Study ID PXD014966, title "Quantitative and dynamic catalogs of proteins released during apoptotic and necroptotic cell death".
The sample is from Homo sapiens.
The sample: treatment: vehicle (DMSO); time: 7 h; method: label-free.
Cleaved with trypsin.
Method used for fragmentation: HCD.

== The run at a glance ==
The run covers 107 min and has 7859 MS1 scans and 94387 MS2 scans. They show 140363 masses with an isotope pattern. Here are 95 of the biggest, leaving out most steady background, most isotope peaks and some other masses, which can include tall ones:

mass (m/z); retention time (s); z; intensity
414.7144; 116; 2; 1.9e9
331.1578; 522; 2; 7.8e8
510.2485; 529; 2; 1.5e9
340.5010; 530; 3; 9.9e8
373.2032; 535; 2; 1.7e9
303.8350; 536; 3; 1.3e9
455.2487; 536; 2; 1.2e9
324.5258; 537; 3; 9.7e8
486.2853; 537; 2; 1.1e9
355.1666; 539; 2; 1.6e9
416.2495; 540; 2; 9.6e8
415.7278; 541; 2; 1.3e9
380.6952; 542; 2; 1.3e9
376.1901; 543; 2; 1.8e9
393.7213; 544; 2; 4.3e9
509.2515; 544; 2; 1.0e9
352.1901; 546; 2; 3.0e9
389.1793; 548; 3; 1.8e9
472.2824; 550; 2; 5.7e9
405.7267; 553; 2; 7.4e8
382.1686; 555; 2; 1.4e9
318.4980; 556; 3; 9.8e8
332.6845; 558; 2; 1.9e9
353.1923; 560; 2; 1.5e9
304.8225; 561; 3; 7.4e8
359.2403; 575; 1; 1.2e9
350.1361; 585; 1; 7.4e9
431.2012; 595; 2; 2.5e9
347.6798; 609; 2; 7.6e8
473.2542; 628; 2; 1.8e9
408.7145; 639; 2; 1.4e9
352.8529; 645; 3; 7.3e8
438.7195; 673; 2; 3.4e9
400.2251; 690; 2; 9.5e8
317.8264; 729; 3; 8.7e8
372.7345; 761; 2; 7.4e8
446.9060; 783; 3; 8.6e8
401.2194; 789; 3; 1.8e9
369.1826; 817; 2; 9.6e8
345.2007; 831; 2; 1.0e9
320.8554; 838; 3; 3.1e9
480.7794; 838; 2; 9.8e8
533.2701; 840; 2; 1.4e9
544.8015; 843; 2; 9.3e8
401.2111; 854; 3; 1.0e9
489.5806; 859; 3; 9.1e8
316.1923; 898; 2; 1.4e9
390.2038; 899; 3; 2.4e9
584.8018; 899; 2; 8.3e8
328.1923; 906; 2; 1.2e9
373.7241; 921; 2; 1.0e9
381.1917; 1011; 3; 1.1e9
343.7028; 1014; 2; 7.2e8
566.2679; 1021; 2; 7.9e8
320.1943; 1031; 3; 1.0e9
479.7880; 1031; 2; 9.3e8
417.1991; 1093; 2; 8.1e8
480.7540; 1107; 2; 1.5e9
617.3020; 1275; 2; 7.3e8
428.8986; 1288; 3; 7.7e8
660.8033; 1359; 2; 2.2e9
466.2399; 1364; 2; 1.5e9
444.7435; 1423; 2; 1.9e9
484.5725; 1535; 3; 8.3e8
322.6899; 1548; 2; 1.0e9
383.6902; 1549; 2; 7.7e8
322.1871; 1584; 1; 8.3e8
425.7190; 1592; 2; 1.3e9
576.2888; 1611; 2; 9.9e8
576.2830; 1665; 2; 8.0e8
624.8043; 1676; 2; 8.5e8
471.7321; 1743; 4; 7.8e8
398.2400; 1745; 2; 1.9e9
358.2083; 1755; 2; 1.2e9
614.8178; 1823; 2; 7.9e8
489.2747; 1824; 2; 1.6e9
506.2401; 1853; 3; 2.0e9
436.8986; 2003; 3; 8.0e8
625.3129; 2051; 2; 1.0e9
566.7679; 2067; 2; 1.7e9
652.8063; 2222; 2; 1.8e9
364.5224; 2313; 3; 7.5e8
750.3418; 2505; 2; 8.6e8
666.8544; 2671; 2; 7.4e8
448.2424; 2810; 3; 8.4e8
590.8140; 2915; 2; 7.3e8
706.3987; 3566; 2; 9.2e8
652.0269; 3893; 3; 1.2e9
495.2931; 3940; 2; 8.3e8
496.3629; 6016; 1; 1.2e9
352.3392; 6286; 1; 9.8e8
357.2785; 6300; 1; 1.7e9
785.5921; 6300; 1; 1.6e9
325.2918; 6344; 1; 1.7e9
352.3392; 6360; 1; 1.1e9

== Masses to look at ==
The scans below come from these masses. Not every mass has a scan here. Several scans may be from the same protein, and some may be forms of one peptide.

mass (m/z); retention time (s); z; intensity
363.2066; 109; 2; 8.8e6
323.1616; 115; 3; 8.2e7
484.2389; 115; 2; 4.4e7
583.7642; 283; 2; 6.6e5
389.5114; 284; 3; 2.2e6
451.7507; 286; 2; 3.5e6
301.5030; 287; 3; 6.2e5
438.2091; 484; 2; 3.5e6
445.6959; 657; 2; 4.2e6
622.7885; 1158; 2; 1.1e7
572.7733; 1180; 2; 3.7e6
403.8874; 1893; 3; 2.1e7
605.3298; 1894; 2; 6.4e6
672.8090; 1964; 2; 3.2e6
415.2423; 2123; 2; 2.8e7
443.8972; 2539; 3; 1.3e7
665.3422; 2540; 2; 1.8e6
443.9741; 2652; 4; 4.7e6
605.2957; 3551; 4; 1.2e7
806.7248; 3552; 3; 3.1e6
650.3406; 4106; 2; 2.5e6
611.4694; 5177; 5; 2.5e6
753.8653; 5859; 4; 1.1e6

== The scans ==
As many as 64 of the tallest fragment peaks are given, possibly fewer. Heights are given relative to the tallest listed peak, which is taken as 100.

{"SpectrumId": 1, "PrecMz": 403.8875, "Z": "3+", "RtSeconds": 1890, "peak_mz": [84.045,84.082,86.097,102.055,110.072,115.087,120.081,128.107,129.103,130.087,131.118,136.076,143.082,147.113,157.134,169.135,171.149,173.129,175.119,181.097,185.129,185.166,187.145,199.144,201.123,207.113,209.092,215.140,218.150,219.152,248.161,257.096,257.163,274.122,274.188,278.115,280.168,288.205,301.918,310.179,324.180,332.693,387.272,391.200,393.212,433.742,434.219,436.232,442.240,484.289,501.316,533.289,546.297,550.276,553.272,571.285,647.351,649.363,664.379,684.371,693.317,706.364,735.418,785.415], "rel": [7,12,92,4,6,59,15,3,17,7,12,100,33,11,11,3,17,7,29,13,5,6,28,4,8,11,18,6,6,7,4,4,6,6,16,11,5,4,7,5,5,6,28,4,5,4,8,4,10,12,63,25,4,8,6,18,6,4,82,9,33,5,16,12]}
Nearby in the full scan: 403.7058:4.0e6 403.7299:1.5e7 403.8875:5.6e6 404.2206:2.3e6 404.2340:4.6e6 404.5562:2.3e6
Match: EPVVTLEGHTK
Posterior probability: 0.99
Source protein: Coronin-1A (CORO1A, P31146)
Assignments: 147.11 is y(1) | 248.16 is y(2) | 442.24 is y(4) | 571.29 is y(5) | 684.37 is y(6) | 785.42 is y(7) | 393.21 is y(7)++ | 129.10 is y(1)-H2O | 130.09 is y(1)-NH3 | 553.27 is y(5)-H2O | 433.74 is y(8)-H2O++ | 209.09 is b(2)-H2O | 102.06 is a(1) | 84.05 is immonium E-H2O | 84.08 is immonium K-NH3 | 86.10 is immonium L/I | 110.07 is immonium H

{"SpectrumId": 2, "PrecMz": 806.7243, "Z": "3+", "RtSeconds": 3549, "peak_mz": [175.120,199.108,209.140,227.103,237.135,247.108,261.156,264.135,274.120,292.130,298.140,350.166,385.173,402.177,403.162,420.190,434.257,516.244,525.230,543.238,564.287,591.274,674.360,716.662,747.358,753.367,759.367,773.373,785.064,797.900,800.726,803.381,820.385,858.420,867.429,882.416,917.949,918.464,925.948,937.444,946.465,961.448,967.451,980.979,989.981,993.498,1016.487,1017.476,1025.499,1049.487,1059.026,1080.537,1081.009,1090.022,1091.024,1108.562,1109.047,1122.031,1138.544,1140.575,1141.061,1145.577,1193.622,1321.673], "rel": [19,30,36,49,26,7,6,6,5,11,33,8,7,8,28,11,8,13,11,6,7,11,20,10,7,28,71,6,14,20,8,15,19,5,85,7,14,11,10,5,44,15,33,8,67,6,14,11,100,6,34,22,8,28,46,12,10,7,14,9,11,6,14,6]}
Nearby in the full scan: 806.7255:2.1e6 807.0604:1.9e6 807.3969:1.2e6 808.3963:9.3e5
Match: AAPEASGTPSSDAVSRLEEEMRK
Posterior probability: 0.90
Source protein: Coronin-1A (CORO1A, P31146)
Assignments: 434.26 is y(3) | 674.36 is y(11)++ | 867.43 is y(15)++ | 917.95 is y(16)++ | 946.47 is y(17)++ | 989.98 is y(18)++ | 1025.50 is y(19)++ | 1090.02 is y(20)++ | 1138.54 is y(21)++ | 759.37 is y(21)+++ | 803.38 is y(6)-H2O | 858.42 is y(15)-H2O++ | 980.98 is y(18)-H2O++ | 1016.49 is y(19)-H2O++ | 1081.01 is y(20)-H2O++ | 1049.49 is b(21)-H2O++ | 800.73 is parent-H2O+++ | 298.14 is int. APE | 385.17 is int. PEAS

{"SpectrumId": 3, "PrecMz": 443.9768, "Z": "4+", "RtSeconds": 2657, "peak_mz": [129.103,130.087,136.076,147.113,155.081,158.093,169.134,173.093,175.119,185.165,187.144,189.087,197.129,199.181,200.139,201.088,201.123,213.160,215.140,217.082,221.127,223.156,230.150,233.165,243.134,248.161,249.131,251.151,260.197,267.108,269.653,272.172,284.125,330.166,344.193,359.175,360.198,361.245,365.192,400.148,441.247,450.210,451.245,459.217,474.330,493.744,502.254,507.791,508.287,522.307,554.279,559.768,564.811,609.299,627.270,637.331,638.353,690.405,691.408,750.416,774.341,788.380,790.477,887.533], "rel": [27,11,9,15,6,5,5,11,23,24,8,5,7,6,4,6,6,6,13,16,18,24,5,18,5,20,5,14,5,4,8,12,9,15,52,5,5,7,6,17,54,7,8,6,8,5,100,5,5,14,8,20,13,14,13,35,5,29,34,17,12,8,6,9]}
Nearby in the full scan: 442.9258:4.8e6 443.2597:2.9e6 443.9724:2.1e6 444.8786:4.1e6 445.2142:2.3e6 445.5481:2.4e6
Match: TKPADMVIEAYGHGQR
Posterior probability: 0.90
Source protein: Pyridoxal phosphate homeostasis protein (PLPBP, O94903)
Assignments: 175.12 is y(1) | 360.20 is y(3) | 249.13 is y(4)++ | 554.28 is y(5) | 359.18 is y(6)++ | 788.38 is y(7) | 459.22 is y(8)++ | 230.15 is b(2) | 158.09 is y(1)-NH3 | 450.21 is y(8)-H2O++ | 136.08 is immonium Y

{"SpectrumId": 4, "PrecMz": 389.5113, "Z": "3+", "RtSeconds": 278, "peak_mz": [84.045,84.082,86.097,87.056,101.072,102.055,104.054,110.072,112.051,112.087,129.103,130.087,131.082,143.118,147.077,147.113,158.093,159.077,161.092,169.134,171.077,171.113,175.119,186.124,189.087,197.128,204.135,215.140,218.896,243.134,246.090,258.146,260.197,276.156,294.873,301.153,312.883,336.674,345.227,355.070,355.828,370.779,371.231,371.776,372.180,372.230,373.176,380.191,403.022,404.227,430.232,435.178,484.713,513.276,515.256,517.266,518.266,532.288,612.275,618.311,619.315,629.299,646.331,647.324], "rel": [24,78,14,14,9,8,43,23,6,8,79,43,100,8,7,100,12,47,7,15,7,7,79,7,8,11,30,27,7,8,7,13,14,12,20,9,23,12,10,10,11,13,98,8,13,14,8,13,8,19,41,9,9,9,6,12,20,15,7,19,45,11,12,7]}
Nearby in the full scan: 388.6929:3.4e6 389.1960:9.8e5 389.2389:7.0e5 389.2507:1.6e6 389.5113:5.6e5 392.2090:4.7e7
Match: TPVC(+57.02)HQC(+57.02)HK
Posterior probability: 0.75
Other contenders: LEEQDEFEK - 0.05
Another sequence also explains some of the peaks.
Source protein: PDZ and LIM domain protein 7 (PDLIM7, Q9NR12), if the peptide is right
Assignments for the leading candidate: 147.11 is y(1) | 435.18 is y(6)++ | 484.71 is y(7)++ | 355.83 is y(8)+++ | 129.10 is y(1)-H2O | 130.09 is y(1)-NH3 | 171.11 is a(2) | 84.05 is immonium Q-NH3 | 84.08 is immonium K-NH3 | 101.07 is immonium Q | 110.07 is immonium H

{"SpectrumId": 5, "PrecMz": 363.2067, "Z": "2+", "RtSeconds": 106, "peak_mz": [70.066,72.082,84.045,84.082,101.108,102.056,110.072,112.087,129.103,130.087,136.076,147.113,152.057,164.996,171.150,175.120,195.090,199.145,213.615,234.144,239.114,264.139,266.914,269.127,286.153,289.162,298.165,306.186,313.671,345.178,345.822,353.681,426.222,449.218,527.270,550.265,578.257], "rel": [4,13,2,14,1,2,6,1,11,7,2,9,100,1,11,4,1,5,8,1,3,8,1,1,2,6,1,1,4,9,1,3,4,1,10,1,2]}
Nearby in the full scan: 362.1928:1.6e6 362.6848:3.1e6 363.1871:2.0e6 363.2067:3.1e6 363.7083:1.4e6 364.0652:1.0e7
Match: VVTHGGR
Posterior probability: 0.98
Source protein: Trifunctional purine biosynthetic protein adenosine-3 (GART, P22102)
Assignments: 175.12 is y(1) | 289.16 is y(3) | 426.22 is y(4) | 213.62 is y(4)++ | 527.27 is y(5) | 264.14 is y(5)++ | 313.67 is y(6)++ | 199.15 is b(2) | 171.15 is a(2) | 72.08 is immonium V | 110.07 is immonium H | 112.09 is immonium R-NH3

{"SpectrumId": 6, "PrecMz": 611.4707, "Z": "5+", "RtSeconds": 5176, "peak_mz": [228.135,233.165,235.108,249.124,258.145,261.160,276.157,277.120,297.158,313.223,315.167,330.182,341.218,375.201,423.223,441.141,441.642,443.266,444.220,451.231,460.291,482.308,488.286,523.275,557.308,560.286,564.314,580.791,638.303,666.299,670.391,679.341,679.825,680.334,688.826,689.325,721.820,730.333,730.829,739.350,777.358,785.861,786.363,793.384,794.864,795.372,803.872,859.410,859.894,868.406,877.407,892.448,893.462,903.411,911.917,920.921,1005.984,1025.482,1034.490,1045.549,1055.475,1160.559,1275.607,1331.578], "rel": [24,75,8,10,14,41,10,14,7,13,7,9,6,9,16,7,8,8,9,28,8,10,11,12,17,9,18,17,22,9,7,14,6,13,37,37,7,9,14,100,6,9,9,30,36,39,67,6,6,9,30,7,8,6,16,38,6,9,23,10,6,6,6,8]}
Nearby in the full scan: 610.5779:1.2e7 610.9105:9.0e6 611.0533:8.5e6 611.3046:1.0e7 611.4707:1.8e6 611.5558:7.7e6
Match: AGDMGNC(+57.02)VSGQQQEGGVSEEMKGPVQEDK isolated at M+2
Posterior probability: 0.55
Source protein: Raftlin (RFTN1, Q14699), if the peptide is right
Assignments: 1160.56 is y(10) | 580.79 is y(10)++ | 688.83 is y(12)++ | 795.37 is y(15)++ | 859.89 is y(16)++ | 679.83 is y(12)-H2O++ | 786.36 is y(15)-H2O++ | 689.33 is y(12)++ M+1

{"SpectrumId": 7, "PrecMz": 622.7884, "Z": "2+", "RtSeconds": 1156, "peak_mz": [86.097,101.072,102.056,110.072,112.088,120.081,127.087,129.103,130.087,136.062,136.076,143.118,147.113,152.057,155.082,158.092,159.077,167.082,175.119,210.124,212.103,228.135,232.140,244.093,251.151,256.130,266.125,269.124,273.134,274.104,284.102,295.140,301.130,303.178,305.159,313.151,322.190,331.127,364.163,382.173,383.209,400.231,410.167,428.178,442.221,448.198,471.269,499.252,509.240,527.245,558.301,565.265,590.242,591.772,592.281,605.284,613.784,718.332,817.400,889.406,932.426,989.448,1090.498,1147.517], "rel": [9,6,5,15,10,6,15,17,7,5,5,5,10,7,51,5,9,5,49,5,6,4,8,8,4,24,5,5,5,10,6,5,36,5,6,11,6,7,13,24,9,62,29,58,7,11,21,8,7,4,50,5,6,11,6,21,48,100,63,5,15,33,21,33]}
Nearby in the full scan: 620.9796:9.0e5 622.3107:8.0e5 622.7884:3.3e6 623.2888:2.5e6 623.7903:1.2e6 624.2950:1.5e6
Match: PGTGDVC(+57.02)SAPAGR
Posterior probability: 0.99
Source protein: Raftlin (RFTN1, Q14699)
Assignments: 175.12 is y(1) | 232.14 is y(2) | 303.18 is y(3) | 400.23 is y(4) | 471.27 is y(5) | 558.30 is y(6) | 718.33 is y(7) | 817.40 is y(8) | 932.43 is y(9) | 989.45 is y(10) | 1090.50 is y(11) | 1147.52 is y(12) | 155.08 is b(2) | 256.13 is b(3) | 313.15 is b(4) | 428.18 is b(5) | 527.25 is b(6) | 158.09 is y(1)-NH3 | 383.21 is y(4)-NH3 | 295.14 is b(4)-H2O | 410.17 is b(5)-H2O | 509.24 is b(6)-H2O | 127.09 is a(2) | 228.14 is a(3) | 499.25 is a(6) | 613.78 is parent-H2O++ | 159.08 is int. GT | 274.10 is int. TGD | 331.13 is int. GTGD | 112.09 is immonium R-NH3

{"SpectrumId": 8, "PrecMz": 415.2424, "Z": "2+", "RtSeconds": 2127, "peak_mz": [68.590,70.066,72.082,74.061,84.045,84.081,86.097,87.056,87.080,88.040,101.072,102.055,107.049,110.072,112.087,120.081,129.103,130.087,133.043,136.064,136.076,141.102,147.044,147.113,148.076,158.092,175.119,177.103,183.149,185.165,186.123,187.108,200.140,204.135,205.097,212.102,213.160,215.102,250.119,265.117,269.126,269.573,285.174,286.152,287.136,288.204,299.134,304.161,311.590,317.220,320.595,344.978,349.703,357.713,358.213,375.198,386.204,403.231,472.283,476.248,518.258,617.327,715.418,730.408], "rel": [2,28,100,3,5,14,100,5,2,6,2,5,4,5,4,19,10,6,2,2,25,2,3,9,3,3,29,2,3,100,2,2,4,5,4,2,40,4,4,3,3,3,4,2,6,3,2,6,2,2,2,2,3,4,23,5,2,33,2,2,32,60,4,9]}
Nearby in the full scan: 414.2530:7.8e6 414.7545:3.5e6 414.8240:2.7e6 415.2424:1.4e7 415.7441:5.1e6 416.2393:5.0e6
Match: VLVDVER
Posterior probability: 0.95
Source protein: U1 small nuclear ribonucleoprotein 70 kDa (SNRNP70, P08621)
Assignments: 175.12 is y(1) | 304.16 is y(2) | 403.23 is y(3) | 518.26 is y(4) | 617.33 is y(5) | 730.41 is y(6) | 213.16 is b(2) | 158.09 is y(1)-NH3 | 286.15 is y(2)-H2O | 287.14 is y(2)-NH3 | 386.20 is y(3)-NH3 | 185.17 is a(2) | 187.11 is int. VD-CO | 215.10 is int. VD | 72.08 is immonium V | 84.05 is immonium E-H2O | 86.10 is immonium L/I | 88.04 is immonium D | 102.06 is immonium E | 112.09 is immonium R-NH3

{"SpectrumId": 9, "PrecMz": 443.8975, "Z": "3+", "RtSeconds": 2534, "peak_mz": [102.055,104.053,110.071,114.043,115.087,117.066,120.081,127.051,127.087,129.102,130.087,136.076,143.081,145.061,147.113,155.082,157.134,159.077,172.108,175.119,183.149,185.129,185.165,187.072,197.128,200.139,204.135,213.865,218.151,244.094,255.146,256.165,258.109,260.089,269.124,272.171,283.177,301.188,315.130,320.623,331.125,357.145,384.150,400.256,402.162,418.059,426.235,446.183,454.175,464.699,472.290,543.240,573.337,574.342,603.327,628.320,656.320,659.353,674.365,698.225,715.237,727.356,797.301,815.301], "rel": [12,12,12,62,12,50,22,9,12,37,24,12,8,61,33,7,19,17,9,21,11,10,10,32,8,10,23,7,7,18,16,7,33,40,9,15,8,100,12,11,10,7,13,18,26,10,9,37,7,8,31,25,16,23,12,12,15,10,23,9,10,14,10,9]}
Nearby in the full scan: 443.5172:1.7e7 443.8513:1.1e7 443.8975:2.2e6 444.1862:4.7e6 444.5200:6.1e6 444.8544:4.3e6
Match: RC(+57.02)EPIAMTVPR
Posterior probability: 0.99
Source protein: Coronin-1A (CORO1A, P31146)
Assignments: 175.12 is y(1) | 272.17 is y(2) | 472.29 is y(4) | 603.33 is y(5) | 674.37 is y(6) | 446.18 is b(3) | 543.24 is b(4) | 656.32 is b(5) | 727.36 is b(6) | 255.15 is y(2)-NH3 | 628.32 is a(5) | 102.06 is immonium E | 104.05 is immonium M

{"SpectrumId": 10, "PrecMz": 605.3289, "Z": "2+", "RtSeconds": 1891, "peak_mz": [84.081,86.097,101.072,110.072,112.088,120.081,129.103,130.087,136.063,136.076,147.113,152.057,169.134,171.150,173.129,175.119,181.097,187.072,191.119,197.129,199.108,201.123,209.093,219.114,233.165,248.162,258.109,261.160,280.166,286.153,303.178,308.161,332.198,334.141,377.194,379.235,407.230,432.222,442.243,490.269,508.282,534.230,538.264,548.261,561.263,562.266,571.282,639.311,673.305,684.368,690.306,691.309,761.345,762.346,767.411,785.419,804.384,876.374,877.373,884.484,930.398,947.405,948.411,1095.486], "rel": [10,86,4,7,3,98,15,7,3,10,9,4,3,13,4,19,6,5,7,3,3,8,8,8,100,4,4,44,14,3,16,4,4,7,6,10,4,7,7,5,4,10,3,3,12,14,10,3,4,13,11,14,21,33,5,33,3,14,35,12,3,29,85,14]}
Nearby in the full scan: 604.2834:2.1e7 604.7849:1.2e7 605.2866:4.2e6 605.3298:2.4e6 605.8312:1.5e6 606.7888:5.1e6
Same neutral mass as scan 1, in a different charge state and at about the same time. Recurring here: that scan's y(1), y(2), y(4), y(5), y(6) and y(7).
Match: EPVVTLEGHTK
Posterior probability: 0.99
Source protein: Coronin-1A (CORO1A, P31146)
Assignments: 147.11 is y(1) | 248.16 is y(2) | 442.24 is y(4) | 571.28 is y(5) | 684.37 is y(6) | 785.42 is y(7) | 884.48 is y(8) | 129.10 is y(1)-H2O | 130.09 is y(1)-NH3 | 767.41 is y(7)-H2O | 209.09 is b(2)-H2O | 308.16 is b(3)-H2O | 407.23 is b(4)-H2O | 508.28 is b(5)-H2O | 199.11 is a(2) | 84.08 is immonium K-NH3 | 86.10 is immonium L/I | 110.07 is immonium H

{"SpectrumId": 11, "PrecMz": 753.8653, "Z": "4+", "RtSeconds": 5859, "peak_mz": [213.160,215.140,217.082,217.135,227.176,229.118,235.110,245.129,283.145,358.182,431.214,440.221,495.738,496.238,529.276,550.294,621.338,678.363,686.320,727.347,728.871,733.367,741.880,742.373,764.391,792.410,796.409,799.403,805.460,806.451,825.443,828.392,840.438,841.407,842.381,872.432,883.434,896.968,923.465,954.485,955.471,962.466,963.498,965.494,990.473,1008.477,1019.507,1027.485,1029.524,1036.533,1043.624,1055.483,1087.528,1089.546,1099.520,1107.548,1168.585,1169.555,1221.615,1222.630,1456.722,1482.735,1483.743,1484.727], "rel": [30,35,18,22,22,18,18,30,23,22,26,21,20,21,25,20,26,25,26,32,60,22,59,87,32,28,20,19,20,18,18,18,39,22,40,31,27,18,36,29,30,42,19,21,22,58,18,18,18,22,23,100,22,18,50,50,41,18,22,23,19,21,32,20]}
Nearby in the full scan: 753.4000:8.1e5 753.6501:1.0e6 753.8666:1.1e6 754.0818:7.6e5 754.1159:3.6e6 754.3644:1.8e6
Match: GDSSIRYFEITSEAPFLHYLSMFSSK
Posterior probability: 0.90
Source protein: Coronin-1A (CORO1A, P31146)
Assignments: 686.32 is y(6) | 799.40 is y(7) | 962.47 is y(8) | 1099.52 is y(9) | 1456.72 is y(12) | 728.87 is y(12)++ | 764.39 is y(13)++ | 872.43 is y(15)++ | 1055.48 is b(9) | 1168.59 is b(10) | 1107.55 is b(19)++ | 1027.49 is a(9) | 431.21 is int. EITS

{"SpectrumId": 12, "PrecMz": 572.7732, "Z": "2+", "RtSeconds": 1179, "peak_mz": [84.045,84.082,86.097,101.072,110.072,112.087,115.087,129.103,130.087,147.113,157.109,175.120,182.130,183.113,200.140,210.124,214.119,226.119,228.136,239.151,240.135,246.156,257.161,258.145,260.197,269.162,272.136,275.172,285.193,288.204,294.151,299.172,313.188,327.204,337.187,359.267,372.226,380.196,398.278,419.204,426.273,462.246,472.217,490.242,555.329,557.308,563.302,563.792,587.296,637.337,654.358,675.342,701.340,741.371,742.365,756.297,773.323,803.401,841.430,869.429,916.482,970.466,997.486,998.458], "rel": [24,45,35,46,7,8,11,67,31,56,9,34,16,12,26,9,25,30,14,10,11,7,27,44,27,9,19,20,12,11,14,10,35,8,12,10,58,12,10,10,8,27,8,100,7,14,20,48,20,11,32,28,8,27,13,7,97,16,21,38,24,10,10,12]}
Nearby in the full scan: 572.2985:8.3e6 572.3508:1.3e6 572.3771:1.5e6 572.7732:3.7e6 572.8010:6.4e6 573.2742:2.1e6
Match: RGEEWDPQK
Posterior probability: 0.99
Source protein: Sperm-associated antigen 7 (SPAG7, O75391)
Assignments: 147.11 is y(1) | 275.17 is y(2) | 372.23 is y(3) | 472.22 is b(4) | 773.32 is b(6) | 129.10 is y(1)-H2O | 130.09 is y(1)-NH3 | 257.16 is y(2)-H2O | 258.15 is y(2)-NH3 | 756.30 is b(6)-NH3 | 84.05 is immonium E-H2O | 84.08 is immonium K-NH3 | 101.07 is immonium Q | 112.09 is immonium R-NH3
Further peaks fit a co-eluting peptide: RDFAPPGQQK (2+, m/z 572.30): 272.14 is b(2) | 419.20 is b(3) | 490.24 is b(4) | 557.31 is y(5) | 587.30 is b(5) | 654.36 is y(6) | 741.37 is b(7) | 869.43 is b(8) | 997.49 is b(9)

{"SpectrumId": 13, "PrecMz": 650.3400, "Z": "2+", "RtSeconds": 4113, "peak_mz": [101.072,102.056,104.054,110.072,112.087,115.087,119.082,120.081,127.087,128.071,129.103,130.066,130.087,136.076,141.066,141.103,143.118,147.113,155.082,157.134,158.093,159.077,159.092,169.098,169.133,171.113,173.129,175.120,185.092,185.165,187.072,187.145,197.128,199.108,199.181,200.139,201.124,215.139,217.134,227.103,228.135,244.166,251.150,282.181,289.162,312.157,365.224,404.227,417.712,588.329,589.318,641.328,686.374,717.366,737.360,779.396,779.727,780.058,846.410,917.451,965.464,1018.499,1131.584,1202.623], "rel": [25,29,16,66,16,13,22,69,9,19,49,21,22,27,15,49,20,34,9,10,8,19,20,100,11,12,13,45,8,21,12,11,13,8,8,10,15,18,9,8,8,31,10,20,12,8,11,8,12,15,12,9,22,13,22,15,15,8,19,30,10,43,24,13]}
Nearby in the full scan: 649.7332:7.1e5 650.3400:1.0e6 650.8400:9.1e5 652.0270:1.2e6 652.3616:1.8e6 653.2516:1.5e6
Match: PALTAEEWLGGR
Posterior probability: 0.99
Source protein: Coronin-1A (CORO1A, P31146)
Assignments: 175.12 is y(1) | 289.16 is y(3) | 588.33 is y(5) | 717.37 is y(6) | 846.41 is y(7) | 917.45 is y(8) | 1018.50 is y(9) | 1131.58 is y(10) | 1202.62 is y(11) | 169.10 is b(2) | 282.18 is b(3) | 158.09 is y(1)-NH3 | 365.22 is b(4)-H2O | 141.10 is a(2) | 641.33 is parent-H2O++ | 228.14 is int. LGG | 102.06 is immonium E | 112.09 is immonium R-NH3 | 159.09 is immonium W

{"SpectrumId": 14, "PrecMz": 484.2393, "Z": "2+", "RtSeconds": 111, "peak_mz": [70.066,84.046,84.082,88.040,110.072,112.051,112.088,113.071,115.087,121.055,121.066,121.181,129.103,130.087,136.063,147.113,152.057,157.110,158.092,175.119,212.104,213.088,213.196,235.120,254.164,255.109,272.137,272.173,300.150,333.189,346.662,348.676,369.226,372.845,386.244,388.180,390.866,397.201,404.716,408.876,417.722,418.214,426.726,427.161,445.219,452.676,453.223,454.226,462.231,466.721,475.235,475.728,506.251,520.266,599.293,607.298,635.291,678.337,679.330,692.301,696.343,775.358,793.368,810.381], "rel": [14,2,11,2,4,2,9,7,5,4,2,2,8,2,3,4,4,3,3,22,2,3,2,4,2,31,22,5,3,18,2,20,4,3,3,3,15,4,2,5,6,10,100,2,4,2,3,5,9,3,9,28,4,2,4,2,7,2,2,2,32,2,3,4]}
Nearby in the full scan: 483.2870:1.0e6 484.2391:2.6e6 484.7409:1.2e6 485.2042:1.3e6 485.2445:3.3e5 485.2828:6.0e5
Match: DRPHEGTR
Posterior probability: 0.99
Source protein: Coronin-1A (CORO1A, P31146)
Assignments: 175.12 is y(1) | 333.19 is y(3) | 462.23 is y(4) | 599.29 is y(5) | 300.15 is y(5)++ | 696.34 is y(6) | 348.68 is y(6)++ | 426.73 is y(7)++ | 272.14 is b(2) | 506.25 is b(4) | 635.29 is b(5) | 346.66 is b(6)++ | 793.37 is b(7) | 157.11 is y(1)-H2O | 158.09 is y(1)-NH3 | 678.34 is y(6)-H2O | 417.72 is y(7)-H2O++ | 418.21 is y(7)-NH3++ | 255.11 is b(2)-NH3 | 775.36 is b(7)-H2O | 388.18 is b(7)-H2O++ | 88.04 is a(1) | 607.30 is a(5) | 475.24 is parent-H2O++ | 475.73 is parent-NH3++ | 235.12 is int. PH | 254.16 is int. RP | 520.27 is int. RPHE | 70.07 is immonium P | 84.05 is immonium E-H2O | 110.07 is immonium H | 112.09 is immonium R-NH3

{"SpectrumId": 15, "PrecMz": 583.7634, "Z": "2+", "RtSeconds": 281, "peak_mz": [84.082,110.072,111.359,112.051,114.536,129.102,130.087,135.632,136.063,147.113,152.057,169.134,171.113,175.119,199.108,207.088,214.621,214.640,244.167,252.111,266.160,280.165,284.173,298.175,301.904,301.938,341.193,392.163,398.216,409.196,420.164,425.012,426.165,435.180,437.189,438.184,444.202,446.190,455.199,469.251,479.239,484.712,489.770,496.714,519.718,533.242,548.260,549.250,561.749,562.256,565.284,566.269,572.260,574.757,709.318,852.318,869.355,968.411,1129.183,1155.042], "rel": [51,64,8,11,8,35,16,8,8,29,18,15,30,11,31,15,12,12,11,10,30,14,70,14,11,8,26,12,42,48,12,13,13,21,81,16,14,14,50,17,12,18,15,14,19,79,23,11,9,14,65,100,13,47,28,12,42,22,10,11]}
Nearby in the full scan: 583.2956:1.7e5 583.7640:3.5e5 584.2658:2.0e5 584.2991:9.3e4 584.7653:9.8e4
Match: TPVC(+57.02)HQC(+57.02)HK
Posterior probability: 0.99
Source protein: PDZ and LIM domain protein 7 (PDLIM7, Q9NR12)
Assignments: 147.11 is y(1) | 284.17 is y(2) | 444.20 is y(3) | 572.26 is y(4) | 709.32 is y(5) | 869.36 is y(6) | 435.18 is y(6)++ | 968.41 is y(7) | 484.71 is y(7)++ | 533.24 is y(8)++ | 199.11 is b(2) | 298.18 is b(3) | 129.10 is y(1)-H2O | 130.09 is y(1)-NH3 | 266.16 is y(2)-H2O | 852.32 is y(6)-NH3 | 280.17 is b(3)-H2O | 171.11 is a(2) | 574.76 is parent-H2O++ | 84.08 is immonium K-NH3 | 110.07 is immonium H

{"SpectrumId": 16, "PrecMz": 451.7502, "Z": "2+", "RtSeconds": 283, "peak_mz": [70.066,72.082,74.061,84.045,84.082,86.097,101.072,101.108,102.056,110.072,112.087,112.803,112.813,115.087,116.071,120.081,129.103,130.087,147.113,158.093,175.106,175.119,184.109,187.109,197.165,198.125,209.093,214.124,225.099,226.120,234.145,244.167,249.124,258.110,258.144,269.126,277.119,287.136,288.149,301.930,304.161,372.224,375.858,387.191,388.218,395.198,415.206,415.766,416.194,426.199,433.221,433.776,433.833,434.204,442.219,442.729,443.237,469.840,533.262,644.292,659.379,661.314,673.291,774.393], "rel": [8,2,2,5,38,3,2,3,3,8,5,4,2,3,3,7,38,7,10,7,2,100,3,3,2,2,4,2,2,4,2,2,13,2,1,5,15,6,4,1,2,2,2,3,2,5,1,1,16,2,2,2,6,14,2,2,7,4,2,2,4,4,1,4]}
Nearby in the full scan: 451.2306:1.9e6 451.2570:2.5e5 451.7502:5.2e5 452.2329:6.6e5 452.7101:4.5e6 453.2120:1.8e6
Match: KLQEQEK
Posterior probability: 0.90
Source protein: Sperm-associated antigen 7 (SPAG7, O75391) (or a close relative)
Assignments: 147.11 is y(1) | 533.26 is y(4) | 661.31 is y(5) | 774.39 is y(6) | 129.10 is y(1)-H2O | 130.09 is y(1)-NH3 | 258.14 is y(2)-H2O | 387.19 is y(3)-NH3 | 644.29 is y(5)-NH3 | 101.11 is a(1) | 443.24 is parent-NH3++ | 84.05 is immonium E-H2O | 84.08 is immonium K-NH3 | 86.10 is immonium L/I | 101.07 is immonium Q | 102.06 is immonium E

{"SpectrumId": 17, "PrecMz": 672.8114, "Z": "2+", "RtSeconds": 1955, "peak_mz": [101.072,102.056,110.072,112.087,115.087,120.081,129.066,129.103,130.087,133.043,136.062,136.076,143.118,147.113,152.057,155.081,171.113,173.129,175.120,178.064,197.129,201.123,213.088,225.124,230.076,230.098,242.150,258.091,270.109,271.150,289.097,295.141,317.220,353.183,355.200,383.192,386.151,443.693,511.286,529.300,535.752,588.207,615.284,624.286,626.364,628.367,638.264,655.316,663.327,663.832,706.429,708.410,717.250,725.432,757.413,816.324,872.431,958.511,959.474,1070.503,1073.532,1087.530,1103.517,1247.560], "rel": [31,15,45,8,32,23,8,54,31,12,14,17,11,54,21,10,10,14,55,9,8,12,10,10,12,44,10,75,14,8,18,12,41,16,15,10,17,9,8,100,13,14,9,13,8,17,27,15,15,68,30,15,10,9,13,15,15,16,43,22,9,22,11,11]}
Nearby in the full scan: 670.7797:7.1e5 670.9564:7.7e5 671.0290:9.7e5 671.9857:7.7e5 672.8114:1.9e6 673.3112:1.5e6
Match: PC(+57.02)QSDEVPDGIK
Posterior probability: 0.99
Source protein: ERO1-like protein alpha (ERO1A, Q96HE7)
Assignments: 147.11 is y(1) | 317.22 is y(3) | 529.30 is y(5) | 628.37 is y(6) | 757.41 is y(7) | 872.43 is y(8) | 959.47 is y(9) | 1087.53 is y(10) | 1247.56 is y(11) | 624.29 is y(11)++ | 258.09 is b(2) | 386.15 is b(3) | 588.21 is b(5) | 717.25 is b(6) | 816.32 is b(7) | 129.10 is y(1)-H2O | 130.09 is y(1)-NH3 | 511.29 is y(5)-H2O | 1070.50 is y(10)-NH3 | 535.75 is y(10)-NH3++ | 615.28 is y(11)-H2O++ | 230.10 is a(2) | 143.12 is int. GI-CO | 171.11 is int. GI | 197.13 is int. VP | 213.09 is int. PD | 270.11 is int. PDG | 289.10 is int. C(+57.02)Q | 383.19 is int. PDGI | 101.07 is immonium Q | 102.06 is immonium E | 133.04 is immonium C(cam)

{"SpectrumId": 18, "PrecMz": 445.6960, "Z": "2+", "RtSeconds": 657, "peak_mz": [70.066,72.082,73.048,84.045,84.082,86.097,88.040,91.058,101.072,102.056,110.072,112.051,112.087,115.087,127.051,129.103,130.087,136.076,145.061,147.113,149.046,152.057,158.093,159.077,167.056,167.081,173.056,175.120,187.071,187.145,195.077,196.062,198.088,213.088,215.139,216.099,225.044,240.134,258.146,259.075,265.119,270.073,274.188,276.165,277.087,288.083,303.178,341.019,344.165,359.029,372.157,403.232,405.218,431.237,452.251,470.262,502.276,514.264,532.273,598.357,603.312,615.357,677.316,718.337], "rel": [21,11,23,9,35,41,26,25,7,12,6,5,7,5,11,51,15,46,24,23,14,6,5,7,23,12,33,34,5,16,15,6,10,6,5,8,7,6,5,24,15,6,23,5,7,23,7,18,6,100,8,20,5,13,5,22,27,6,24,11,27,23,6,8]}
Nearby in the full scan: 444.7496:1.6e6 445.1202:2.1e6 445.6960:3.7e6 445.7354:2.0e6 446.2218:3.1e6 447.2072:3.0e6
Match: DGDAEEVR
Posterior probability: 0.99
Source protein: Raftlin (RFTN1, Q14699)
Assignments: 175.12 is y(1) | 274.19 is y(2) | 403.23 is y(3) | 532.27 is y(4) | 603.31 is y(5) | 718.34 is y(6) | 173.06 is b(2) | 288.08 is b(3) | 158.09 is y(1)-NH3 | 514.26 is y(4)-H2O | 270.07 is b(3)-H2O | 88.04 is a(1) | 145.06 is a(2) | 72.08 is immonium V | 84.05 is immonium E-H2O | 102.06 is immonium E | 112.09 is immonium R-NH3

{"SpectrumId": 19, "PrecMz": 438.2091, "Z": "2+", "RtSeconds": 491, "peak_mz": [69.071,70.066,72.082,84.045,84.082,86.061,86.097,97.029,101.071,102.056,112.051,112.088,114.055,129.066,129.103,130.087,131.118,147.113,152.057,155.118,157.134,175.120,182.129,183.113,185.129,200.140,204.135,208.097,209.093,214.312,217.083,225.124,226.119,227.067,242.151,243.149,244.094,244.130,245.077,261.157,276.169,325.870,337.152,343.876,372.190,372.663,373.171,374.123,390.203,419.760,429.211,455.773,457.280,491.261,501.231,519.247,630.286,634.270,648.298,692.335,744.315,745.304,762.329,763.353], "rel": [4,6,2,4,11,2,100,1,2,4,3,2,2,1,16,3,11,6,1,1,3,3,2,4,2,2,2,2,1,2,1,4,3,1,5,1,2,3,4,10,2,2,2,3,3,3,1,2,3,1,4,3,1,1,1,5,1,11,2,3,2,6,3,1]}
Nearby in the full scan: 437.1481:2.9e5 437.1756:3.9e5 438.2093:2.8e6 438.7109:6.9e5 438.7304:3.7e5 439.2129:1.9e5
Match: IQDEENK
Posterior probability: 0.99
Source protein: ERO1-like protein alpha (ERO1A, Q96HE7)
Assignments: 147.11 is y(1) | 261.16 is y(2) | 390.20 is y(3) | 519.25 is y(4) | 634.27 is y(5) | 762.33 is y(6) | 242.15 is b(2) | 129.10 is y(1)-H2O | 130.09 is y(1)-NH3 | 244.13 is y(2)-NH3 | 372.19 is y(3)-H2O | 373.17 is y(3)-NH3 | 501.23 is y(4)-H2O | 744.32 is y(6)-H2O | 745.30 is y(6)-NH3 | 372.66 is y(6)-H2O++ | 225.12 is b(2)-NH3 | 217.08 is int. DE-CO | 227.07 is int. DE-H2O | 244.09 is int. QD | 245.08 is int. DE | 374.12 is int. DEE | 84.05 is immonium E-H2O | 84.08 is immonium K-NH3 | 86.10 is immonium L/I | 101.07 is immonium Q | 102.06 is immonium E

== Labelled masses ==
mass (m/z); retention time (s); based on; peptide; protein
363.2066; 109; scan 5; VVTHGGR; GART
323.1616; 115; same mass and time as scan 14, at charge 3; DRPHEGTR; CORO1A
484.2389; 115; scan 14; DRPHEGTR; CORO1A
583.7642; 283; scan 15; TPVC(+57.02)HQC(+57.02)HK; PDLIM7
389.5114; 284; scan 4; TPVC(+57.02)HQC(+57.02)HK (uncertain); PDLIM7, if the peptide is right
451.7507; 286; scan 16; KLQEQEK; SPAG7 (or a close relative)
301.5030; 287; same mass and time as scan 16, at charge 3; KLQEQEK; SPAG7 (or a close relative)
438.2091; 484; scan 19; IQDEENK; ERO1A
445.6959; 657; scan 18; DGDAEEVR; RFTN1
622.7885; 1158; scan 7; PGTGDVC(+57.02)SAPAGR; RFTN1
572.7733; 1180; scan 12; RGEEWDPQK; SPAG7
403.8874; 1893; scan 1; EPVVTLEGHTK; CORO1A
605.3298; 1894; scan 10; EPVVTLEGHTK; CORO1A
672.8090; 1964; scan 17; PC(+57.02)QSDEVPDGIK; ERO1A
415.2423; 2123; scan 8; VLVDVER; SNRNP70
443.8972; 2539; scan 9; RC(+57.02)EPIAMTVPR; CORO1A
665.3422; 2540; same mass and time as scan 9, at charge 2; RC(+57.02)EPIAMTVPR; CORO1A
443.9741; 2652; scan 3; TKPADMVIEAYGHGQR; PLPBP
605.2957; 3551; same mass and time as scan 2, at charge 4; AAPEASGTPSSDAVSRLEEEMRK; CORO1A
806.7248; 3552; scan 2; AAPEASGTPSSDAVSRLEEEMRK; CORO1A
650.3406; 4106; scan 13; PALTAEEWLGGR; CORO1A
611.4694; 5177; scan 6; AGDMGNC(+57.02)VSGQQQEGGVSEEMKGPVQEDK isolated at M+2 (uncertain); RFTN1, if the peptide is right
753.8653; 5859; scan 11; GDSSIRYFEITSEAPFLHYLSMFSSK; CORO1A

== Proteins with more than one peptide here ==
- Scans 1, 2, 9, 10, 11, 13 and 14: 6 peptides of Coronin-1A (CORO1A, P31146). These scans cover residues 122-132, 215-222, 288-313, 344-354, 372-383 and 417-439 of its 461 residues.
- Scans 7 and 18: 2 peptides of Raftlin (RFTN1, Q14699). These scans cover residues 205-217 and 563-570 of its 578 residues. Scan 6 may belong here too.
- Scans 12 and 16: 2 peptides of Sperm-associated antigen 7 (SPAG7, O75391). These scans cover residues 36-42 and 123-131 of its 227 residues. 1 of the peptides could also come from a close relative.
- Scans 17 and 19: 2 peptides of ERO1-like protein alpha (ERO1A, Q96HE7). These scans cover residues 103-114 and 335-341 of its 468 residues.